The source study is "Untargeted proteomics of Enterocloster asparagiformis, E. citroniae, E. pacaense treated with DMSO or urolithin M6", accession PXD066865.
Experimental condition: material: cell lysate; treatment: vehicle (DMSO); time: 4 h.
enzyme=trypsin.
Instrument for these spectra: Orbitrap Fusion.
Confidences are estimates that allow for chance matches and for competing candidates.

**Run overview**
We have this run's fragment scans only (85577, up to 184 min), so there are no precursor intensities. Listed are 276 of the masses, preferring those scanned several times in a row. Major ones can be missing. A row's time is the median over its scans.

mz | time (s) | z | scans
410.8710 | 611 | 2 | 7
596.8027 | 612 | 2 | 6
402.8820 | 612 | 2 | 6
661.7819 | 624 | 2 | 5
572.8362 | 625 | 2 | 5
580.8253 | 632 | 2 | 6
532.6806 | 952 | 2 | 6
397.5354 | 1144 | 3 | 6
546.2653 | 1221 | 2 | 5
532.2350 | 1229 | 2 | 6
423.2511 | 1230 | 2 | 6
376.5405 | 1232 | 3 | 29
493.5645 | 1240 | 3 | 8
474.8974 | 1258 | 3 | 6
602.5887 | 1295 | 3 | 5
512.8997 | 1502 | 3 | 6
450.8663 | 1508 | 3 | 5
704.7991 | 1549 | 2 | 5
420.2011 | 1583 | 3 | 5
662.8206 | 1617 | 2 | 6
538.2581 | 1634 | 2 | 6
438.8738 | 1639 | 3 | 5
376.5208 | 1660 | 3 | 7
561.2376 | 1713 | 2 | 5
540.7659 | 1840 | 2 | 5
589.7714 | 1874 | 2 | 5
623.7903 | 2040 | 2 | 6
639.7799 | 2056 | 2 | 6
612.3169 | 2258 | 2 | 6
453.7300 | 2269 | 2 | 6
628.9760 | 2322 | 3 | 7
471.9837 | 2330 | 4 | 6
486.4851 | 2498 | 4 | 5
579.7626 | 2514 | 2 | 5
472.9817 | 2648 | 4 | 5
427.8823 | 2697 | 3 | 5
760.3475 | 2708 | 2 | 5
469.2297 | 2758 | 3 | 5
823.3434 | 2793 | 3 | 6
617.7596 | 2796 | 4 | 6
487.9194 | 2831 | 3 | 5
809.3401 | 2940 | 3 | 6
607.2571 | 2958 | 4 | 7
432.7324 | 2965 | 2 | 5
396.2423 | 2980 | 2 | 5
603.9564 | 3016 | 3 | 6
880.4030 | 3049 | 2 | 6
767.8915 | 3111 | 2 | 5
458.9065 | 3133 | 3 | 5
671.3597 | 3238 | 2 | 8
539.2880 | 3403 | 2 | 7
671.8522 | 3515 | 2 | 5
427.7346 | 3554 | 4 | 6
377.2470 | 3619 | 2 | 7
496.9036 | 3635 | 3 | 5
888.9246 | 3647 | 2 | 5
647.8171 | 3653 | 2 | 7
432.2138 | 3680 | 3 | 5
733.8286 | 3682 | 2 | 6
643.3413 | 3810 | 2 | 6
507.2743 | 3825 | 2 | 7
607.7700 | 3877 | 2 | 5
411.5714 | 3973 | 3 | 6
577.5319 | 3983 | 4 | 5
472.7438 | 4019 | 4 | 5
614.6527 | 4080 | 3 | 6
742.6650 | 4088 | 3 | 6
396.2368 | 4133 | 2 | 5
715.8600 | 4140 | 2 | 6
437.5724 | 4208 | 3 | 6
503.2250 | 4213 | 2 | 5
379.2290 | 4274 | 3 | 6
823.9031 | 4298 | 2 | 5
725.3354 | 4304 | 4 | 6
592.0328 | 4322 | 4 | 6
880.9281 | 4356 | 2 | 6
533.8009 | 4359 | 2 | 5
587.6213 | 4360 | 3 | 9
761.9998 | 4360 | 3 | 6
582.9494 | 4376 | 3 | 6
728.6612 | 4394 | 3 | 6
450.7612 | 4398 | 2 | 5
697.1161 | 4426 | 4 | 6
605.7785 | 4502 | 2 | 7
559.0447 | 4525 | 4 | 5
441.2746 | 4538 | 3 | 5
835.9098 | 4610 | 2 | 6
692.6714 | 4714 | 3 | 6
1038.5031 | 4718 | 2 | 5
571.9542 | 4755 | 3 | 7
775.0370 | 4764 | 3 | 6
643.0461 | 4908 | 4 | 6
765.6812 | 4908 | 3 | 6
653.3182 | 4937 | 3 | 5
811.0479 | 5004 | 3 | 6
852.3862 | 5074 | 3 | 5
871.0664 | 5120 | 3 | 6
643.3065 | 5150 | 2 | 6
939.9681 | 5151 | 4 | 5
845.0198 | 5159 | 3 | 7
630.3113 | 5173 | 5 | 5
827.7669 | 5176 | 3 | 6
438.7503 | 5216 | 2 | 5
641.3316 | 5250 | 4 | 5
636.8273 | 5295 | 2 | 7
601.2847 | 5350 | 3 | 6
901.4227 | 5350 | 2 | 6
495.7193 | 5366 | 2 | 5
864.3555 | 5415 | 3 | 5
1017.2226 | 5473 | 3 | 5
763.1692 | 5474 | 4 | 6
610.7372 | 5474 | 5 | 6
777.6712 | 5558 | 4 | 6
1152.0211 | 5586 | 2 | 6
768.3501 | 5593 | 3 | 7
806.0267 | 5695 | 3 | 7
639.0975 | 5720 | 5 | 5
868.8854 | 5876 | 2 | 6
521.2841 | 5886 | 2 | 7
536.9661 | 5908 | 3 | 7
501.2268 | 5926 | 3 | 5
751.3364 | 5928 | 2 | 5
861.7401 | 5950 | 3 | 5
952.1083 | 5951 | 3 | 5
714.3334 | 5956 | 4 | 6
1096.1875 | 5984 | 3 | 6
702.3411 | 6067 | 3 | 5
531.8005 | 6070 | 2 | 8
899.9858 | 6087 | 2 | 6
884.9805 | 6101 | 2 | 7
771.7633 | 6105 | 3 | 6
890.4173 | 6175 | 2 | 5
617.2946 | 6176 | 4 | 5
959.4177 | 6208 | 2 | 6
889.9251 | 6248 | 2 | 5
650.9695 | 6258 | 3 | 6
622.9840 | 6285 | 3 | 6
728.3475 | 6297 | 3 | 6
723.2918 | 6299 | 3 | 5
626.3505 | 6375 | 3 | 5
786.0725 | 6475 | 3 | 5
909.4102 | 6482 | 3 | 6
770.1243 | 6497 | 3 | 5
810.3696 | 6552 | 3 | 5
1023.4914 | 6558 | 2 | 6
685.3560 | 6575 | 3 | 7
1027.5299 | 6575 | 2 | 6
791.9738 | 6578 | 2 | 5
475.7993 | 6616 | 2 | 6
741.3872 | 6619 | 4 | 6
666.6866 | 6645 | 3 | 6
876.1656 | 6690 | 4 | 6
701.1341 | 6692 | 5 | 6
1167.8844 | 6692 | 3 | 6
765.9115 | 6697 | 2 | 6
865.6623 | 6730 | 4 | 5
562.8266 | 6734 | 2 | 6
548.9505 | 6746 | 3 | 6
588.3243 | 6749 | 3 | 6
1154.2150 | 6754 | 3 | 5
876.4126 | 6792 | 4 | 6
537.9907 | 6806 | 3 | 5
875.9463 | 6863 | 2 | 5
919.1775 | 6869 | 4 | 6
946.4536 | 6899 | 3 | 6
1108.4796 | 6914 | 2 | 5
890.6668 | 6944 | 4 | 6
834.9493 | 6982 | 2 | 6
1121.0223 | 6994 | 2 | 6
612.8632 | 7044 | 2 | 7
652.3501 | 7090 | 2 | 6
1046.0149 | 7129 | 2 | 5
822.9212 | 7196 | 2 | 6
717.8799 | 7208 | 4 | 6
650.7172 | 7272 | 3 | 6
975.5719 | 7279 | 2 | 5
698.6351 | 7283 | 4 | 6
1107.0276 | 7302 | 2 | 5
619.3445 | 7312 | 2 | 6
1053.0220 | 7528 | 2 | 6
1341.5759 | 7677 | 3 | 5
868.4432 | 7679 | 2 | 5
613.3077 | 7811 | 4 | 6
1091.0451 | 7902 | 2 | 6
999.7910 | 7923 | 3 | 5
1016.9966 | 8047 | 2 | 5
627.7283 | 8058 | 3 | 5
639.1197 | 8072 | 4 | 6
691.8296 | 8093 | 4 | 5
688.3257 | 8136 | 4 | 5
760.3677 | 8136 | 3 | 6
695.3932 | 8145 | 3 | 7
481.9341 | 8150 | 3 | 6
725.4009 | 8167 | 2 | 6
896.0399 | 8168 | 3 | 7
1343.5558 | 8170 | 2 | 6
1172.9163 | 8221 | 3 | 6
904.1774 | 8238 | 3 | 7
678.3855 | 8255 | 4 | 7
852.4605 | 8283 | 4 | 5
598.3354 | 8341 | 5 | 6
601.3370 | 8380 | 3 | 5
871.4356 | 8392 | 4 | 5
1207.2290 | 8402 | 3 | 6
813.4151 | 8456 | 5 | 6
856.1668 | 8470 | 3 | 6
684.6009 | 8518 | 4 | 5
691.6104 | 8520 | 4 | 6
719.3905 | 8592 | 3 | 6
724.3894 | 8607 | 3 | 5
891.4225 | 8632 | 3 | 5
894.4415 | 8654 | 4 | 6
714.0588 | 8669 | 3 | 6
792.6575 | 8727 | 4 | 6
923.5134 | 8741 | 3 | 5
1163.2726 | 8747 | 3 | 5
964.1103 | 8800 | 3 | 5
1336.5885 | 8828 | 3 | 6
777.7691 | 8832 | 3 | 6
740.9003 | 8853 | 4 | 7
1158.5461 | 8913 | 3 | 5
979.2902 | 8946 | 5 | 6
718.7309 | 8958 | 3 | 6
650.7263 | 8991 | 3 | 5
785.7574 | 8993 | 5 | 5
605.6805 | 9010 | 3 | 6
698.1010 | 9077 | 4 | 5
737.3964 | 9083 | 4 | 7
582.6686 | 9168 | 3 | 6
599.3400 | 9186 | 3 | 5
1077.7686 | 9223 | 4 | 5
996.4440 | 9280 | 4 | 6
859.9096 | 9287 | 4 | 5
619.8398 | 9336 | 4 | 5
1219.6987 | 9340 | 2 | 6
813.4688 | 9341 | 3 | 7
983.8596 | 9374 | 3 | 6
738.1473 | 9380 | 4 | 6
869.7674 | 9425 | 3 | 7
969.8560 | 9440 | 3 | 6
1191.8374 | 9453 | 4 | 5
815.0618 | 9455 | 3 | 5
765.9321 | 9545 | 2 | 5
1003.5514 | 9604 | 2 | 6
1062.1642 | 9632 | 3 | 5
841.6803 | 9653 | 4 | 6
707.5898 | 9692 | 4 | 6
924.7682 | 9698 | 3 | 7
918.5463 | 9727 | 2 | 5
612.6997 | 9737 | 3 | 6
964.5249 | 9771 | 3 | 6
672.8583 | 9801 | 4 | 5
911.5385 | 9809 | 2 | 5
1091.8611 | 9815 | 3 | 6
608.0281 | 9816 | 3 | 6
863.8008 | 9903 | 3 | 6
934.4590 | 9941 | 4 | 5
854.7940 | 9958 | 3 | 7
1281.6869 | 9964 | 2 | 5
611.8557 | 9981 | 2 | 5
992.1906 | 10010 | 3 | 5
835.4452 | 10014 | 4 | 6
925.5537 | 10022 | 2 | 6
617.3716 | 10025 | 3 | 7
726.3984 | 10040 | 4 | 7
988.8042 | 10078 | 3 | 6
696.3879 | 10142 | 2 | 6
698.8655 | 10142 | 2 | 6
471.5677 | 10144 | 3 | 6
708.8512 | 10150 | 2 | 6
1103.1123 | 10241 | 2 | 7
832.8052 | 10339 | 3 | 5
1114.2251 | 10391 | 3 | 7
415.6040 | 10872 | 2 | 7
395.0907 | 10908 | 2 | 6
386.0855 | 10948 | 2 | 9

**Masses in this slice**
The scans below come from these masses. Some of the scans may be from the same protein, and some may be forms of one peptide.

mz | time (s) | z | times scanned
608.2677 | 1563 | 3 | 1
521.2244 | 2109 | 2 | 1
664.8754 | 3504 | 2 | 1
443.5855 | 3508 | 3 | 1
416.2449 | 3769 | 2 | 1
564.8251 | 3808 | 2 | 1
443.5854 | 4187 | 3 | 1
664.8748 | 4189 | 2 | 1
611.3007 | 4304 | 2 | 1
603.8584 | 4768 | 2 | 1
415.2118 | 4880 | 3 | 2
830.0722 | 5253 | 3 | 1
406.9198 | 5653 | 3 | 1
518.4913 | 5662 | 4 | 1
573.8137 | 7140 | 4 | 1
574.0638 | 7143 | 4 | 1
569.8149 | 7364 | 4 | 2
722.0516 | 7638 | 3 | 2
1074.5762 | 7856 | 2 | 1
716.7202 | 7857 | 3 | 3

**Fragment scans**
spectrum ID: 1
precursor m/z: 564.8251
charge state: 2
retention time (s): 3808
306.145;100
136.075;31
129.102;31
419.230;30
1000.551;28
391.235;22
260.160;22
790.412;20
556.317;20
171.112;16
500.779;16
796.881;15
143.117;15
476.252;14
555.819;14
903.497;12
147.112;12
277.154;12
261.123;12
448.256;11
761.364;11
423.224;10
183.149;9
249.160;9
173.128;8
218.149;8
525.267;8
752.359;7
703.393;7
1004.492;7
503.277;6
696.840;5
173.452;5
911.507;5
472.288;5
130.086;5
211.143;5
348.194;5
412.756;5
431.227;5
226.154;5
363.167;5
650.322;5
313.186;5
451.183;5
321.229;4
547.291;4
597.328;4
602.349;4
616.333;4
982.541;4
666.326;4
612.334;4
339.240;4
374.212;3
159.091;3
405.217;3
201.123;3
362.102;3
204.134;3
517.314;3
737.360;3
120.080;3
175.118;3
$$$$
Likeliest peptide: KPISGELWAK
Probability correct: 99%
Peak annotations:
y1-18 129.102
y9 1000.551
y7 790.412
prec-17^2+ 556.317
y9^2+ 500.779
prec-18^2+ 555.819
y8 903.497
y1 147.112
y2 218.149
b8 911.507
y1-17 130.086
b2 226.154
b3-18 321.229
PISGEL internal 597.328
b9 982.541
b6 612.334
b3 339.240
imm W 159.091
y2-17 201.123
y4 517.314

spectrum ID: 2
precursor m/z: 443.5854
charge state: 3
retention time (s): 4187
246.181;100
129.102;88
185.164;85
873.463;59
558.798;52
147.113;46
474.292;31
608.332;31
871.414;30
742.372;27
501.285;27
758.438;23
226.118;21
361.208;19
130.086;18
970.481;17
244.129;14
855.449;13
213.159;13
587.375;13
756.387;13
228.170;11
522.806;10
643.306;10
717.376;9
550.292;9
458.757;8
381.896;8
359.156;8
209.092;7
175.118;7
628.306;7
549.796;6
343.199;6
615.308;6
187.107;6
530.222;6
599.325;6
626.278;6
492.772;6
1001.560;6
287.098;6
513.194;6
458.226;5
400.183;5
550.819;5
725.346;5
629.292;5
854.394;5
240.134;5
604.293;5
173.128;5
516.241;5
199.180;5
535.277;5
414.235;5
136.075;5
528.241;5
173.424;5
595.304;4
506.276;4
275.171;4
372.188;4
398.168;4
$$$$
Likeliest peptide: LVDKDGNILDVK
Probability correct: 99%
Peak annotations:
y2 246.181
y1-18 129.102
a2 185.164
y8 873.463
y10^2+ 558.798
y1 147.113
y4 474.292
y11^2+ 608.332
b7 742.372
y9^2+ 501.285
y7 758.438
y3 361.208
y1-17 130.086
DK internal 244.129
b8 855.449
b2 213.159
y5 587.375
y2-18 228.170
DKD internal 359.156
y10-18^2+ 549.796
y3-18 343.199
y11-18^2+ 599.325
y9-17^2+ 492.772
y9 1001.560
DGN internal 287.098
VDKD internal 458.226
DGNI internal 400.183
b7-17 725.346

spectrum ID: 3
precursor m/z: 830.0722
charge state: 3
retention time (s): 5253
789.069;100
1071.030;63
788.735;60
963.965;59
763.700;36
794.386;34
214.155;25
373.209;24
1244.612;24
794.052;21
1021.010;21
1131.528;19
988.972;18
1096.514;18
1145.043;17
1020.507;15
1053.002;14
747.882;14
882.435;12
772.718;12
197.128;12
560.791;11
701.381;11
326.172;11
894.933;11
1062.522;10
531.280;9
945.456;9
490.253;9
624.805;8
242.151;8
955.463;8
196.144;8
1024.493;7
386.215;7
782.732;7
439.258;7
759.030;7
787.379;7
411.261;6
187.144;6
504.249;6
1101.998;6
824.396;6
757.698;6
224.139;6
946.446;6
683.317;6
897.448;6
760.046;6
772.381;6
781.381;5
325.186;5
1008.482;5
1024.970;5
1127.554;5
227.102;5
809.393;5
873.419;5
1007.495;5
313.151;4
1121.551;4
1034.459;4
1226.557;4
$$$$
Likeliest peptide: none found

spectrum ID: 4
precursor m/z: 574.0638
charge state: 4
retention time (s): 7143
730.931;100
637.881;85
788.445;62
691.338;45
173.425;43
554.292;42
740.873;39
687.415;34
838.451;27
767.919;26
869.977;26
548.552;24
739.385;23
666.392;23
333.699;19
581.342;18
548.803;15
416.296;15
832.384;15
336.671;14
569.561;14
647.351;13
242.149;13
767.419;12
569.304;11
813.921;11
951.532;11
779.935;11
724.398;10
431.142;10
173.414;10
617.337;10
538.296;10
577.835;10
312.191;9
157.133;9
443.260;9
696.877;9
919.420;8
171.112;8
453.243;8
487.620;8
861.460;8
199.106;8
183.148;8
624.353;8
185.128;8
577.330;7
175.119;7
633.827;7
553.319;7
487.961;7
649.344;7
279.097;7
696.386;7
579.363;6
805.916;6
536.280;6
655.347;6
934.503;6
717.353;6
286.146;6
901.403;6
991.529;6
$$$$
Likeliest peptide: TPLNQYDSVIRPLESYLRK picked at isotope +1
Probability correct: 99%
Peak annotations:
y12^2+ 730.931
y10^2+ 637.881
y13^2+ 788.445
b5 554.292
y11^2+ 687.415
y14^2+ 869.977
y18^4+ 548.552
y5 666.392
y5^2+ 333.699
y9^2+ 581.342
y18^4+ M+1 548.803
y3 416.296
b7 832.384
prec-17^4+ 569.561
b14^2+ 813.921
y13-17^2+ 779.935
b3 312.191
b8 919.420
a2 171.112
PLNQ internal 453.243
y12^3+ 487.620
y14-17^2+ 861.460
b2 199.106
YD internal 279.097
y4 579.363
b5-18 536.280
b6 717.353
b8-18 901.403

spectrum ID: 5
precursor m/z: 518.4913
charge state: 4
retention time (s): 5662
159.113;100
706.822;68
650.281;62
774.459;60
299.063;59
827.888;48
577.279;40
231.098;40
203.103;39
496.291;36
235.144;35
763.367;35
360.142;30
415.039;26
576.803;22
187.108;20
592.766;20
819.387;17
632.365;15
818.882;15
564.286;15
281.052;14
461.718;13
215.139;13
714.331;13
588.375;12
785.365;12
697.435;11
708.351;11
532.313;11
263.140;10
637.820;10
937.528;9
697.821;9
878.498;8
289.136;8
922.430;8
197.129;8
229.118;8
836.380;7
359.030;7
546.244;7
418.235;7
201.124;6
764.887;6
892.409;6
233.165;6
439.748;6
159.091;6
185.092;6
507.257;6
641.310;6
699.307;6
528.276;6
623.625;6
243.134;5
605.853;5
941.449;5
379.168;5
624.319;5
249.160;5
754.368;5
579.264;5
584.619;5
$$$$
Likeliest peptide: SVTEEILDFDHAHPTC[+58.0055]AK
Probability correct: 90%
Peak annotations:
a2 159.113
y12^2+ 706.822
y11^2+ 650.281
y14^2+ 827.888
TE internal 231.098
TE-28 internal 203.103
y13^2+ 763.367
TEE internal 360.142
b2 187.108
y10^2+ 592.766
y14-18^2+ M+1 819.387
y14-18^2+ 818.882
y8^2+ 461.718
EI-28 internal 215.139
y6 714.331
y7 785.365
y12-18^2+ 697.821
y5^2+ 289.136
y8 922.430
LD internal 229.118
b5 546.244
y2-17 201.124
y15^2+ 892.409
EI internal 243.134
y3 379.168

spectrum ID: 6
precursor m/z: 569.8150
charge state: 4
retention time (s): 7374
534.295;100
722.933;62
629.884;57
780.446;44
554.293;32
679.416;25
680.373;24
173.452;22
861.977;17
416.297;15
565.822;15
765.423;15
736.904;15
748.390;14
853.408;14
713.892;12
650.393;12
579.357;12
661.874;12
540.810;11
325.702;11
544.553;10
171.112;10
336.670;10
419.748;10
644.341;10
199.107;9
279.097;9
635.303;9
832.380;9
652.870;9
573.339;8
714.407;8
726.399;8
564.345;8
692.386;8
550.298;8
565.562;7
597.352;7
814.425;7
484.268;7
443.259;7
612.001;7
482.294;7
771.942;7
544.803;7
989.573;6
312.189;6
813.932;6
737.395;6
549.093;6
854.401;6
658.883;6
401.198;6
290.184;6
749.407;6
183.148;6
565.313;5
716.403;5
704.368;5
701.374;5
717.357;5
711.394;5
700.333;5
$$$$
Likeliest peptide: TPLNQYDSVIRPLEAYLRK
Probability correct: 99%
Peak annotations:
y12^2+ 722.933
y10^2+ 629.884
y13^2+ 780.446
b5 554.293
y11^2+ 679.416
y14^2+ 861.977
y3 416.297
y5 650.393
y4 579.357
y5^2+ 325.702
y18^4+ 544.553
a2 171.112
b11^2+ 644.341
b2 199.107
YD internal 279.097
b7 832.380
y9^2+ 573.339
prec-17^4+ 565.562
y12^3+ 482.294
y13-17^2+ 771.942
y18^4+ M+1 544.803
y8 989.573
b3 312.189
b14^2+ 813.932
y4^2+ 290.184
b13^2+ 749.407
prec-18^4+ 565.313
b6 717.357
b6-17 700.333

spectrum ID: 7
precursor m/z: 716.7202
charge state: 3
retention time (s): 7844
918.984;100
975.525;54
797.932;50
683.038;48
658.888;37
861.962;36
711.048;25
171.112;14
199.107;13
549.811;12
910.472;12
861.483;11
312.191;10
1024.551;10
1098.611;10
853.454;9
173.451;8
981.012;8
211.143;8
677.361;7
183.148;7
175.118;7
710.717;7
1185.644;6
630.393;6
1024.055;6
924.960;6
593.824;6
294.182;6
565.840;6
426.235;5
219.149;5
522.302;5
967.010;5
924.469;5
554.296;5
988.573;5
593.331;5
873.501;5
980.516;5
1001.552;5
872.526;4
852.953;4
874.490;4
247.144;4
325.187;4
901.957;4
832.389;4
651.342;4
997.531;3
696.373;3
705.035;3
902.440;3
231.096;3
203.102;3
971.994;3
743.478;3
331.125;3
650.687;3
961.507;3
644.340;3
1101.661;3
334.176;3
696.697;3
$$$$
Against scan 6, the neutral mass is about 128.09 Da lighter. The peaks in common include scan 6's b2, b3, b5, b7 and b11^2+. Moved by the same mass, divided by the ion's charge: scan 6's y5 to 522.302 (y4 here), y8 to 861.483 (y7 here), y10^2+ to 565.840 (y9^2+ here), y12^2+ to 658.888 (y11^2+ here), y14^2+ to 797.932 (y13^2+ here).
Likeliest peptide: TPLNQYDSVIRPLEAYLR
Probability correct: 99%
Peak annotations:
y15^2+ 918.984
y16^2+ 975.525
y13^2+ 797.932
y17^3+ 683.038
y11^2+ 658.888
y14^2+ 861.962
prec-17^3+ 711.048
a2 171.112
b2 199.107
y15-17^2+ 910.472
y7 861.483
b3 312.191
y17^2+ M+1 1024.551
y14-17^2+ 853.454
PL internal 211.143
PL-28 internal 183.148
y1 175.118
prec-18^3+ 710.717
y17^2+ 1024.055
b3-18 294.182
y9^2+ 565.840
b4 426.235
y4 522.302
y16-17^2+ 967.010
b5 554.296
y14-18^2+ 852.953
PLN internal 325.187
b7 832.389
y5 651.342
y16^3+ 650.687
b11^2+ 644.340
Probable second peptide in the scan: VFSPEELTAALVR, charge 2, m/z 716.40; its peaks: b2 247.144, b3 334.176, y6 630.393, y7 743.478, y10 1098.611, y11 1185.644

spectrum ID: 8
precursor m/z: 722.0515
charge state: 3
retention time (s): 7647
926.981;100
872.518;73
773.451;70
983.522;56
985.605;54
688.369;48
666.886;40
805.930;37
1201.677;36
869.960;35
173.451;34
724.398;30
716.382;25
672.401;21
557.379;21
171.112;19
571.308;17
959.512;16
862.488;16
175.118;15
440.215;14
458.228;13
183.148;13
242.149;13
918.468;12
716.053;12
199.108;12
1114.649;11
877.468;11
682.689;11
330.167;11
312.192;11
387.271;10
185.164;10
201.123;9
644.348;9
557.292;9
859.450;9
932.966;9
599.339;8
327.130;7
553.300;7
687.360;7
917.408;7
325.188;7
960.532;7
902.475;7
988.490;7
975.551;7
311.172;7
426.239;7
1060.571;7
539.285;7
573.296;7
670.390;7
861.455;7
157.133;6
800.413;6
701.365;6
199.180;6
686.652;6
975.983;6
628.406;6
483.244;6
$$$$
Likeliest peptide: TPLNQYDSVIRPLESYLR
Probability correct: 90%
Peak annotations:
y15^2+ 926.981
y16^2+ 983.522
y17^3+ 688.369
y11^2+ 666.886
y13^2+ 805.930
y14^2+ 869.960
y12^2+ 724.398
prec-17^3+ 716.382
a2 171.112
y1 175.118
y15-17^2+ 918.468
prec-18^3+ 716.053
b2 199.108
LES internal 330.167
b3 312.192
PLN internal 325.188
b4 426.239

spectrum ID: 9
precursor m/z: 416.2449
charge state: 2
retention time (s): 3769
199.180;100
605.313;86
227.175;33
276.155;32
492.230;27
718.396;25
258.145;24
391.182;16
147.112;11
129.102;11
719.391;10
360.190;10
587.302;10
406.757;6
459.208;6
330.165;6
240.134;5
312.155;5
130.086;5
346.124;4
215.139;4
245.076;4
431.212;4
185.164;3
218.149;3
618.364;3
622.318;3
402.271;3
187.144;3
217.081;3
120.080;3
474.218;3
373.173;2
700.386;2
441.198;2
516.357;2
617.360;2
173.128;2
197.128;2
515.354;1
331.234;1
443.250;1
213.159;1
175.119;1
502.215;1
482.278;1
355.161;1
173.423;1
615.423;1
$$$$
Likeliest peptide: LLLTDEK
Probability correct: 99%
Peak annotations:
a2 199.180
y5 605.313
b2 227.175
y2 276.155
y4 492.230
y6 718.396
y2-18 258.145
y3 391.182
y1 147.112
y1-18 129.102
y5-18 587.302
LTDE internal 459.208
LTD internal 330.165
LTD-18 internal 312.155
y1-17 130.086
TDE internal 346.124
LT internal 215.139
DE internal 245.076
LT-28 internal 187.144
TD internal 217.081
y4-18 474.218
y3-18 373.173
y6-18 700.386
LT-18 internal 197.128
LLTD internal 443.250

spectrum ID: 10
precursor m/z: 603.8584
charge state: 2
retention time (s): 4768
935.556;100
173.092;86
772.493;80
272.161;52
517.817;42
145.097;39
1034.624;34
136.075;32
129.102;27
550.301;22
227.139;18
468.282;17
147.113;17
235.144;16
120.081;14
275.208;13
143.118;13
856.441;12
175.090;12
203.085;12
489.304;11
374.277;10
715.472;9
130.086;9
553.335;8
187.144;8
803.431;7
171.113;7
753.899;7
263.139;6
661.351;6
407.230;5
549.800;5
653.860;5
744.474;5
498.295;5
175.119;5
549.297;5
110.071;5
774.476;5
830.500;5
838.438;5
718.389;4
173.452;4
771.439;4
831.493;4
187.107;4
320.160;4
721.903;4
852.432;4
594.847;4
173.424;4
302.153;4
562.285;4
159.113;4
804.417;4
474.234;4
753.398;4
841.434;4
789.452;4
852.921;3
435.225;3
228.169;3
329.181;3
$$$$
Likeliest peptide: TAVYGLLDVKK
Probability correct: 99%
Peak annotations:
y8 935.556
b2 173.092
y7 772.493
b3 272.161
y9^2+ 517.817
a2 145.097
y9 1034.624
imm Y 136.075
y1-18 129.102
y8^2+ 468.282
y1 147.113
VY-28 internal 235.144
y2 275.208
AV-28 internal 143.118
y4 489.304
y3 374.277
y6 715.472
y1-17 130.086
y10^2+ 553.335
AV internal 171.113
VY internal 263.139
a4 407.230
VYG internal 320.160
prec-18^2+ 594.847
b5-18 474.234
b4 435.225
VK internal 228.169

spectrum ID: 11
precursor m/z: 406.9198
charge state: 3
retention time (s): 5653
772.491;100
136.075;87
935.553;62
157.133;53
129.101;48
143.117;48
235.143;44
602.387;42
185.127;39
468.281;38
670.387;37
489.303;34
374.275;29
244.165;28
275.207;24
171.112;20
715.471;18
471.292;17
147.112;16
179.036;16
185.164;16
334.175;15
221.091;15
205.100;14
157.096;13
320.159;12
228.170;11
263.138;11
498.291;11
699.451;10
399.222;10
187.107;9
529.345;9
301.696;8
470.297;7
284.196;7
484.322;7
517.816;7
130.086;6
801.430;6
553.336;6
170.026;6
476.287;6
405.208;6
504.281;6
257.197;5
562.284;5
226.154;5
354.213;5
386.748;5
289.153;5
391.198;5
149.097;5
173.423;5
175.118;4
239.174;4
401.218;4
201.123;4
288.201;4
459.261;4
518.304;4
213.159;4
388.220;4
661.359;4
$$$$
Likeliest peptide: LAVYGLLDVKK
Probability correct: 99%
Peak annotations:
y7 772.491
imm Y 136.075
y8 935.553
a2 157.133
y1-18 129.101
AV-28 internal 143.117
VY-28 internal 235.143
y5 602.387
b2 185.127
y8^2+ 468.281
y4 489.303
y3 374.275
y2 275.207
AV internal 171.112
y6 715.471
y4-18 471.292
y1 147.112
AVY internal 334.175
YG internal 221.091
VYG internal 320.159
VK internal 228.170
VY internal 263.138
GLLD internal 399.222
y5^2+ 301.696
b3 284.196
y9^2+ 517.816
y1-17 130.086
y10^2+ 553.336
a5 476.287
b5 504.281
y2-18 257.197
y7^2+ 386.748
AVYG internal 391.198

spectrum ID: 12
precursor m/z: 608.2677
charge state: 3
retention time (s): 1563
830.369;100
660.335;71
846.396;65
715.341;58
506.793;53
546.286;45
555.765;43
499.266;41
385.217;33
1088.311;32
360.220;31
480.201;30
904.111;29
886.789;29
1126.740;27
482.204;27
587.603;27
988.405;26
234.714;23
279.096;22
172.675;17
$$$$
Likeliest peptide: RVENTDDM[+15.9949]GENGEAAAK
Probability correct: 99%
Peak annotations:
b7 830.369
y7 660.335
y9 846.396
b6 715.341
y6 546.286
b4 499.266
b3 385.217
y4 360.220
b8-18^2+ 480.201

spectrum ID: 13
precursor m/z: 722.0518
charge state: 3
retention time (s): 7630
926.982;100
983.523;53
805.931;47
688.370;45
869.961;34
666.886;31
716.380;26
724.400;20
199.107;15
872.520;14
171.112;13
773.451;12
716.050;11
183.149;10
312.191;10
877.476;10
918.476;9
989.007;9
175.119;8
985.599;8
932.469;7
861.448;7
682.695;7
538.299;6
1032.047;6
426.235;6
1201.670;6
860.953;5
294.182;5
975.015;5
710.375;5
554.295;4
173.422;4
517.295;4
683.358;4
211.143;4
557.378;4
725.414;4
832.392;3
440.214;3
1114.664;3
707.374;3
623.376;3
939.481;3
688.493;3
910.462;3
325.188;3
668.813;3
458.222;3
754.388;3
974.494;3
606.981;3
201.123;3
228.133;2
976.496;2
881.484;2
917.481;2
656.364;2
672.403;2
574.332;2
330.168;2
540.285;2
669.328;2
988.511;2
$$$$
The same precursor as scan 8 and at about the same time. The peaks in common include that scan's y1, y11^2+, y12^2+, y13^2+, y14^2+, y15^2+, y16^2+ and y17^3+.
Likeliest peptide: TPLNQYDSVIRPLESYLR
Probability correct: 99%
Peak annotations:
y15^2+ 926.982
y16^2+ 983.523
y13^2+ 805.931
y17^3+ 688.370
y14^2+ 869.961
y11^2+ 666.886
prec-17^3+ 716.380
y12^2+ 724.400
b2 199.107
a2 171.112
prec-18^3+ 716.050
PL-28 internal 183.149
b3 312.191
y7 877.476
y15-17^2+ 918.476
y1 175.119
y14-17^2+ 861.448
y4 538.299
y17^2+ 1032.047
b4 426.235
y14-18^2+ 860.953
b3-18 294.182
y16-17^2+ 975.015
b5 554.295
y8^2+ 517.295
PL internal 211.143
b7 832.392
y10^2+ 623.376
PLN internal 325.188
LN internal 228.133
LES internal 330.168

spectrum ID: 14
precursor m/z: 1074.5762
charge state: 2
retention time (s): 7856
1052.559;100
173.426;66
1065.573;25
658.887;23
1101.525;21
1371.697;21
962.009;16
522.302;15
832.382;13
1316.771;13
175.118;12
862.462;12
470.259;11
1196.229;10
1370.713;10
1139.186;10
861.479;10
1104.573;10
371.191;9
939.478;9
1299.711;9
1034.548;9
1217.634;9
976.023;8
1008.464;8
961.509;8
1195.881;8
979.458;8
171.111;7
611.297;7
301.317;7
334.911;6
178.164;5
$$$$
The same neutral mass as scan 7, at another charge and at about the same time. The peaks in common include that scan's b7, y1, y4, y7 and y11^2+.
Likeliest peptide: TPLNQYDSVIRPLEAYLR
Probability correct: 60%
Peak annotations:
prec-18^2+ 1065.573
y11^2+ 658.887
y4 522.302
b7 832.382
y11 1316.771
y1 175.118
y7 861.479
a2 171.111

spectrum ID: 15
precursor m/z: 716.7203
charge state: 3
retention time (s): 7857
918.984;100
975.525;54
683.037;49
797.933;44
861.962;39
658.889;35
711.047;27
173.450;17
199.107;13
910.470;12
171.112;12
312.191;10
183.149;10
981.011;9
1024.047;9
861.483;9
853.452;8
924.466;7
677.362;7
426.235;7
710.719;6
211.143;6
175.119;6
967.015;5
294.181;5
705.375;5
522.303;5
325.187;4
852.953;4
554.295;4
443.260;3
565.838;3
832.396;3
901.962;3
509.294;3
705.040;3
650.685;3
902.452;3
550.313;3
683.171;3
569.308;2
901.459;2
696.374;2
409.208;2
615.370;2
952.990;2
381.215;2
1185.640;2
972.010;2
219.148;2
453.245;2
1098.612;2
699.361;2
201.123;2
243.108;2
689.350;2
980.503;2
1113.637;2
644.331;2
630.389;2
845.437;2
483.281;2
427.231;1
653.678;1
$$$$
The same precursor as scan 7 and at about the same time. The peaks in common include that scan's y11^2+, y13^2+, y14^2+, y15^2+, y16^2+, y16^3+, y17^2+ and y17^3+.
Likeliest peptide: TPLNQYDSVIRPLEAYLR
Probability correct: 99%
Peak annotations:
y15^2+ 918.984
y16^2+ 975.525
y17^3+ 683.037
y13^2+ 797.933
y14^2+ 861.962
y11^2+ 658.889
prec-17^3+ 711.047
b2 199.107
y15-17^2+ 910.470
a2 171.112
b3 312.191
PL-28 internal 183.149
y17^2+ 1024.047
y7 861.483
y14-17^2+ 853.452
b4 426.235
prec-18^3+ 710.719
PL internal 211.143
y1 175.119
y16-17^2+ 967.015
b3-18 294.181
y4 522.303
PLN internal 325.187
y14-18^2+ 852.953
b5 554.295
y9^2+ 565.838
y8^2+ 509.294
y16^3+ 650.685
b4-17 409.208
y10^2+ 615.370
PLNQ internal 453.245
NQ internal 243.108
y9-17 1113.637
b11^2+ 644.331

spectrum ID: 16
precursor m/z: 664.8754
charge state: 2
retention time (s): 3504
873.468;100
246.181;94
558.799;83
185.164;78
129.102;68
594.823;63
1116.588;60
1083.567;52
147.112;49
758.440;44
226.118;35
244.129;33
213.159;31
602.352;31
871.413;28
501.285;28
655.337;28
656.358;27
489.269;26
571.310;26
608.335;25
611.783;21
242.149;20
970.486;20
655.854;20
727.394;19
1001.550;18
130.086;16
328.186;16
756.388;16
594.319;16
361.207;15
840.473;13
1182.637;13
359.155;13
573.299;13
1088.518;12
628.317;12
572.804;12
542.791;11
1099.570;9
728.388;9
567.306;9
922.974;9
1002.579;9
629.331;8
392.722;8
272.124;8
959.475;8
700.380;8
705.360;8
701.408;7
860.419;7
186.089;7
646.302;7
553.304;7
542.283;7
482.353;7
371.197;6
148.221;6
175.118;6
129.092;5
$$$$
Likeliest peptide: LVDKDGVIQDVK
Probability correct: 99%
Peak annotations:
y8 873.468
y2 246.181
y10^2+ 558.799
a2 185.164
y1-18 129.102
y10 1116.588
b10 1083.567
y1 147.112
y7 758.440
DK internal 244.129
b2 213.159
y5 602.352
y9^2+ 501.285
prec-17^2+ 656.358
y4 489.269
b5 571.310
y11^2+ 608.335
IQ internal 242.149
b7 727.394
y9 1001.550
y1-17 130.086
b3 328.186
y3 361.207
b8 840.473
b11 1182.637
DKD internal 359.155
y10-17 1099.570
DGV internal 272.124
y6 701.408
b5-18 553.304
b10^2+ 542.283

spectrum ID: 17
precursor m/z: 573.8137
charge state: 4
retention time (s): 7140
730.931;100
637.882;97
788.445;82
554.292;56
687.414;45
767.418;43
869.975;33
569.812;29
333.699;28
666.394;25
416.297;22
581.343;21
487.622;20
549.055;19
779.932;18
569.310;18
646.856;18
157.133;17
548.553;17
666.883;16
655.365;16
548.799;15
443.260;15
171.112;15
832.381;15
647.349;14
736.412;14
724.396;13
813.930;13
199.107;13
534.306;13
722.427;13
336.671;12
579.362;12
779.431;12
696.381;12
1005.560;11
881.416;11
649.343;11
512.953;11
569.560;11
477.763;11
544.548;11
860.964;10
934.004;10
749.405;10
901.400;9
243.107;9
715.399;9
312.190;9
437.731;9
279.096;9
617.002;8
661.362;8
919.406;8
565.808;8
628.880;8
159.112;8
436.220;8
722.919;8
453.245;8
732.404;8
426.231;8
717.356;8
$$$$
Relative to scan 13, the neutral mass is about 128.09 Da heavier. Shared peaks include scan 13's b2, b3, b4, b5 and b7. Moved by the same mass, divided by the ion's charge: that scan's y4 to 666.394 (y5 here), y7 to 1005.560 (y8 here), y8^2+ to 581.343 (y9^2+ here), y10^2+ to 687.414 (y11^2+ here), y11^2+ to 730.931 (y12^2+ here).
Likeliest peptide: TPLNQYDSVIRPLESYLRK
Probability correct: 98%
Peak annotations:
y12^2+ 730.931
y10^2+ 637.882
y13^2+ 788.445
b5 554.292
y11^2+ 687.414
y14^2+ 869.975
y5^2+ 333.699
y5 666.394
y3 416.297
y9^2+ 581.343
y12^3+ 487.622
y18^4+ M+2 549.055
y13-17^2+ 779.932
prec-18^4+ 569.310
y18^4+ 548.553
y18^4+ M+1 548.799
a2 171.112
b7 832.381
b14^2+ 813.930
b2 199.107
y4 579.362
y13-18^2+ 779.431
y8 1005.560
prec-17^4+ 569.560
y14-18^2+ 860.964
y15^2+ 934.004
b13^2+ 749.405
b8-18 901.400
NQ internal 243.107
b3 312.190
YD internal 279.096
b8 919.406
y10-18^2+ 628.880
PLNQ internal 453.245
b4 426.231
b6 717.356

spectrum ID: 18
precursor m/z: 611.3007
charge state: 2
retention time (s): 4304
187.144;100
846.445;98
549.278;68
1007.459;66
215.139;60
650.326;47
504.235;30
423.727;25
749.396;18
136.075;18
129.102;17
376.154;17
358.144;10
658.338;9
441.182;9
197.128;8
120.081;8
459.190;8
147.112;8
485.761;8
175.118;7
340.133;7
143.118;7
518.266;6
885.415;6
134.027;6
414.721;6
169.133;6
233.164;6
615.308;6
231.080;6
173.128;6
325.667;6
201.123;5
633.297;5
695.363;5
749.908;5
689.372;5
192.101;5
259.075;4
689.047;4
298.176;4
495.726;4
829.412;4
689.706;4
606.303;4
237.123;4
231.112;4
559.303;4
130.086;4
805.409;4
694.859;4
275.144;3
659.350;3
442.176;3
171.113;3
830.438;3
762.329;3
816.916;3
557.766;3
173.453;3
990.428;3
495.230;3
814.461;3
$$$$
Likeliest peptide: TIC[+58.0055]PVTPYNR
Probability correct: 90%
Peak annotations:
a2 187.144
y7 846.445
y4 549.278
y8 1007.459
b2 215.139
y5 650.326
y8^2+ 504.235
y7^2+ 423.727
y6 749.396
imm Y 136.075
b3 376.154
b3-18 358.144
b2-18 197.128
C[+58.0055]PVT internal 459.190
y1 175.118
y7-18^2+ 414.721
C[+58.0055]P-28 internal 231.080
VT-28 internal 173.128
y5^2+ 325.667
VT internal 201.123
y5-17 633.297
C[+58.0055]P internal 259.075
PVT internal 298.176
y8-17^2+ 495.726
y8-17 990.428
y8-18^2+ 495.230

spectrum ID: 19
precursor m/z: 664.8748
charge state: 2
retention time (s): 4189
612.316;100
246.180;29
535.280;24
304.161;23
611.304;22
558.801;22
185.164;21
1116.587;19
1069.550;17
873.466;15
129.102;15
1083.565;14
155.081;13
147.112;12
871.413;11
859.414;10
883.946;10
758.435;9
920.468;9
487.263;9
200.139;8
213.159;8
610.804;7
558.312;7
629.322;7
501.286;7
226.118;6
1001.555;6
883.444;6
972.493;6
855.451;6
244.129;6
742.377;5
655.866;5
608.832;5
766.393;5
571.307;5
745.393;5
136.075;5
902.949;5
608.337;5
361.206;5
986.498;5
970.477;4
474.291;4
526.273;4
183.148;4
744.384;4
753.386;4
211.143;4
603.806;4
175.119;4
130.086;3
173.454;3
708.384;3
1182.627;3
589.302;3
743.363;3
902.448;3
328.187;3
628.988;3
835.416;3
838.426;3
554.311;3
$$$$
The same neutral mass as scan 2, at another charge and at about the same time. Recurring here: scan 2's y3, y4, y7, y8, y9, y9^2+, y10^2+ and y11^2+.
Likeliest peptide: LVDKDGNILDVK
Probability correct: 99%
Peak annotations:
y2 246.180
b6-17 611.304
y10^2+ 558.801
a2 185.164
y10 1116.587
y8 873.466
y1-18 129.102
b10 1083.565
y1 147.112
y7 758.435
b2 213.159
y9^2+ 501.286
y9 1001.555
b8 855.451
b7 742.377
prec-18^2+ 655.866
b5 571.307
y11^2+ 608.337
y3 361.206
y4 474.291
y1-17 130.086
b11 1182.627
b3 328.187
b8-17 838.426

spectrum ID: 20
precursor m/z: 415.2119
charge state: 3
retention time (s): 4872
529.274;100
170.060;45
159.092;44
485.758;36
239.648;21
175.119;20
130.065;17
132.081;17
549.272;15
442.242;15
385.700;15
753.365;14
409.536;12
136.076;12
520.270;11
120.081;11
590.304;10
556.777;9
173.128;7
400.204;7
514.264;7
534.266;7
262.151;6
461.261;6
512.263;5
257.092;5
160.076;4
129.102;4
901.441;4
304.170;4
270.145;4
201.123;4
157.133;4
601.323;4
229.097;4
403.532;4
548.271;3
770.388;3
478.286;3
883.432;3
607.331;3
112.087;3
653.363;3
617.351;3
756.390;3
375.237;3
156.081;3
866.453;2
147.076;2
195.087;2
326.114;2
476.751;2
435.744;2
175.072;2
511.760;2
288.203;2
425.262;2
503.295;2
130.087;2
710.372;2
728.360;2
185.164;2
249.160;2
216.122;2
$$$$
Likeliest peptide: WSSLYEFRR
Probability correct: 99%
Peak annotations:
y8^2+ 529.274
imm W 159.092
y7^2+ 485.758
y3^2+ 239.648
y1 175.119
y6^2+ 442.242
y5^2+ 385.700
y5-17 753.365
prec-17^3+ 409.536
imm Y 136.076
y8-18^2+ 520.270
imm F 120.081
y4-17 590.304
SL-28 internal 173.128
y3-17 461.261
y4^2+ 304.170
SL internal 201.123
y5 770.388
y3 478.286
y4 607.331
imm R-17 112.087
y6-17 866.453
SS-28 internal 147.076
y7-18^2+ 476.751
SS internal 175.072

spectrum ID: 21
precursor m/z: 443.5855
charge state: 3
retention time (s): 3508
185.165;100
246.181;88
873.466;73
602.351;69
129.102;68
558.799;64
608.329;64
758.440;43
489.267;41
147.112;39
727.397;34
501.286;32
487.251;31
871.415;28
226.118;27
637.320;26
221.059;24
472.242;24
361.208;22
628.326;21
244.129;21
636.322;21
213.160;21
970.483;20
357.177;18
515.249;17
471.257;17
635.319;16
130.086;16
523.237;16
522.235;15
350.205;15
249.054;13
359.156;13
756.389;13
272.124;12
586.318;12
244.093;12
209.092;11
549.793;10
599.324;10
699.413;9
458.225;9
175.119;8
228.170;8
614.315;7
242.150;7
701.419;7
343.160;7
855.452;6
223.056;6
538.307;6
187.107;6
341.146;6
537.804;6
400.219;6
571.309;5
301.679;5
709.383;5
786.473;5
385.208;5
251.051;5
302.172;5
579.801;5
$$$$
The same neutral mass as scan 16, at another charge and at about the same time. Shared peaks include scan 16's y4, y5, y6, y7, y8, y9^2+, y10^2+ and y11^2+.
Likeliest peptide: LVDKDGVIQDVK
Probability correct: 99%
Peak annotations:
a2 185.165
y2 246.181
y8 873.466
y5 602.351
y1-18 129.102
y10^2+ 558.799
y11^2+ 608.329
y7 758.440
y4 489.267
y1 147.112
b7 727.397
y9^2+ 501.286
y4-17 472.242
y3 361.208
b6 628.326
DK internal 244.129
b2 213.160
IQD internal 357.177
y4-18 471.257
y1-17 130.086
DKD internal 359.156
DGV internal 272.124
QD internal 244.093
y10-18^2+ 549.793
y11-18^2+ 599.324
VDKD internal 458.225
y2-18 228.170
IQ internal 242.150
y6 701.419
QDV internal 343.160
y8-18 855.452
KDGV internal 400.219
b5 571.309
y5^2+ 301.679
b7-18 709.383
DGVI internal 385.208

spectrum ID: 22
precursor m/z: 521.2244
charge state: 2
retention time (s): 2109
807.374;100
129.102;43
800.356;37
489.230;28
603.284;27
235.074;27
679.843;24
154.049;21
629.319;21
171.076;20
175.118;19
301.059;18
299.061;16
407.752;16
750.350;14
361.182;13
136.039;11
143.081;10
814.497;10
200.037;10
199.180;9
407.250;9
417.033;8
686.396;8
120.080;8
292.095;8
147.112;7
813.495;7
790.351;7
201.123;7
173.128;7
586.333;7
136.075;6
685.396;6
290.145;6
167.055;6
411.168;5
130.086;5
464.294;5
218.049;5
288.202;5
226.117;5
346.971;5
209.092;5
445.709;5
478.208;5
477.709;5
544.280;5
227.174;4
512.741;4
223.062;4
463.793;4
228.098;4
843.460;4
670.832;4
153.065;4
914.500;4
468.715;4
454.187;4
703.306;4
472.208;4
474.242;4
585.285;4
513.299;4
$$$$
Likeliest peptide: SM[+15.9949]GFNQADR
Probability correct: 99%
Peak annotations:
y7 807.374
y5 603.284
b2 235.074
b2-64 171.076
y1 175.118
y6 750.350
y3 361.182
imm F 120.080
b3 292.095
y7-17 790.351
y2 290.145
y8-64^2+ 445.709
y8^2+ M+1 478.208
y8^2+ 477.709
b3-64 228.098
y4-17 472.208

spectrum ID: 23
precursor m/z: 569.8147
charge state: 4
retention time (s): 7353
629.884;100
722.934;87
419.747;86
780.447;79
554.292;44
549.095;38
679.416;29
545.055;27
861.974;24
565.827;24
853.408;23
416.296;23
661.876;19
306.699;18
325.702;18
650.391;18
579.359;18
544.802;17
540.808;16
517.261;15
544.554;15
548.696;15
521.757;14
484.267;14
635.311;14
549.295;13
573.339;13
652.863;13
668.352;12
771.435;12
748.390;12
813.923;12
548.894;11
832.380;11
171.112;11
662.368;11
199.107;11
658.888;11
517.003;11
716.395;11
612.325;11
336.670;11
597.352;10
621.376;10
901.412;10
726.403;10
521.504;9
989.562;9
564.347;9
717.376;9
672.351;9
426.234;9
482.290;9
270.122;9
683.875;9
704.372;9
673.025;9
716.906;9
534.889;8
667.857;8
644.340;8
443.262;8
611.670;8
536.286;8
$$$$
Same precursor as scan 6 and at about the same time. Recurring here: scan 6's y9^2+, y10^2+, y11^2+, y12^2+, y12^3+, y13^2+, y14^2+ and y18^4+.
Likeliest peptide: TPLNQYDSVIRPLEAYLRK
Probability correct: 99%
Peak annotations:
y10^2+ 629.884
y12^2+ 722.934
y13^2+ 780.447
b5 554.292
y11^2+ 679.416
y18^4+ M+2 545.055
y14^2+ 861.974
y3 416.296
y5^2+ 325.702
y5 650.391
y4 579.359
y18^4+ M+1 544.802
y18^4+ 544.554
y9^2+ 573.339
y13-18^2+ 771.435
b14^2+ 813.923
b7 832.380
a2 171.112
b2 199.107
b4 426.234
y12^3+ 482.290
b11^2+ 644.340
b5-18 536.286

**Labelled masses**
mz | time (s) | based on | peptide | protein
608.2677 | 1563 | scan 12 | RVENTDDM[+15.9949]GENGEAAAK | Oleate hydratase (A0A3E2VSB7)
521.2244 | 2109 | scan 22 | SM[+15.9949]GFNQADR | Oleate hydratase (A0A3E2VSB7)
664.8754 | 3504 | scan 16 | LVDKDGVIQDVK | Oleate hydratase (A0A3E2VSB7)
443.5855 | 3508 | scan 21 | LVDKDGVIQDVK | Oleate hydratase (A0A3E2VSB7)
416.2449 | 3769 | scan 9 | LLLTDEK | Oleate hydratase (A0A3E2VSB7)
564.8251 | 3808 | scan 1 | KPISGELWAK | Oleate hydratase (A0A3E2VSB7)
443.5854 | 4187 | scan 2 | LVDKDGNILDVK | a variant or close relative of Oleate hydratase (A0A3E2VSB7)
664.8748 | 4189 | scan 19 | LVDKDGNILDVK | a variant or close relative of Oleate hydratase (A0A3E2VSB7)
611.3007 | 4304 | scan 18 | TIC[+58.0055]PVTPYNR | Oleate hydratase (A0A3E2VSB7)
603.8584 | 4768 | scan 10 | TAVYGLLDVKK | Oleate hydratase (A0A3E2VSB7)
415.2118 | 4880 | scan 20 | WSSLYEFRR | Oleate hydratase (A0A3E2VSB7)
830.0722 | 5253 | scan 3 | unlabelled | -
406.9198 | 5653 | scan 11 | LAVYGLLDVKK | a variant or close relative of Oleate hydratase (A0A3E2VSB7)
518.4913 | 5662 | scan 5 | SVTEEILDFDHAHPTC[+58.0055]AK | a variant or close relative of Oleate hydratase (A0A3E2VSB7)
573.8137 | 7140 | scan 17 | TPLNQYDSVIRPLESYLRK | a variant or close relative of Oleate hydratase (A0A3E2VSB7)
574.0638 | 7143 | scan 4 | TPLNQYDSVIRPLESYLRK picked at isotope +1 | a variant or close relative of Oleate hydratase (A0A3E2VSB7)
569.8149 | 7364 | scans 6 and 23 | TPLNQYDSVIRPLEAYLRK | Oleate hydratase (A0A3E2VSB7)
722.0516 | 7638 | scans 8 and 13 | TPLNQYDSVIRPLESYLR | a variant or close relative of Oleate hydratase (A0A3E2VSB7)
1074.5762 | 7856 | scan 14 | TPLNQYDSVIRPLEAYLR (uncertain) | Oleate hydratase (A0A3E2VSB7), if the peptide is right
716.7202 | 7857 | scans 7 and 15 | TPLNQYDSVIRPLEAYLR | Oleate hydratase (A0A3E2VSB7)

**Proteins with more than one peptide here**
- Scans 1, 2, 4, 5, 6, 7, 8, 9, 10, 11, 12, 13, 15, 16, 17, 18, 19, 20, 21, 22 and 23: 15 peptides of Oleate hydratase (ABID13_001978, A0A3E2VSB7, Enterocloster citroniae) or of its close relatives. Scan 14 may belong here too.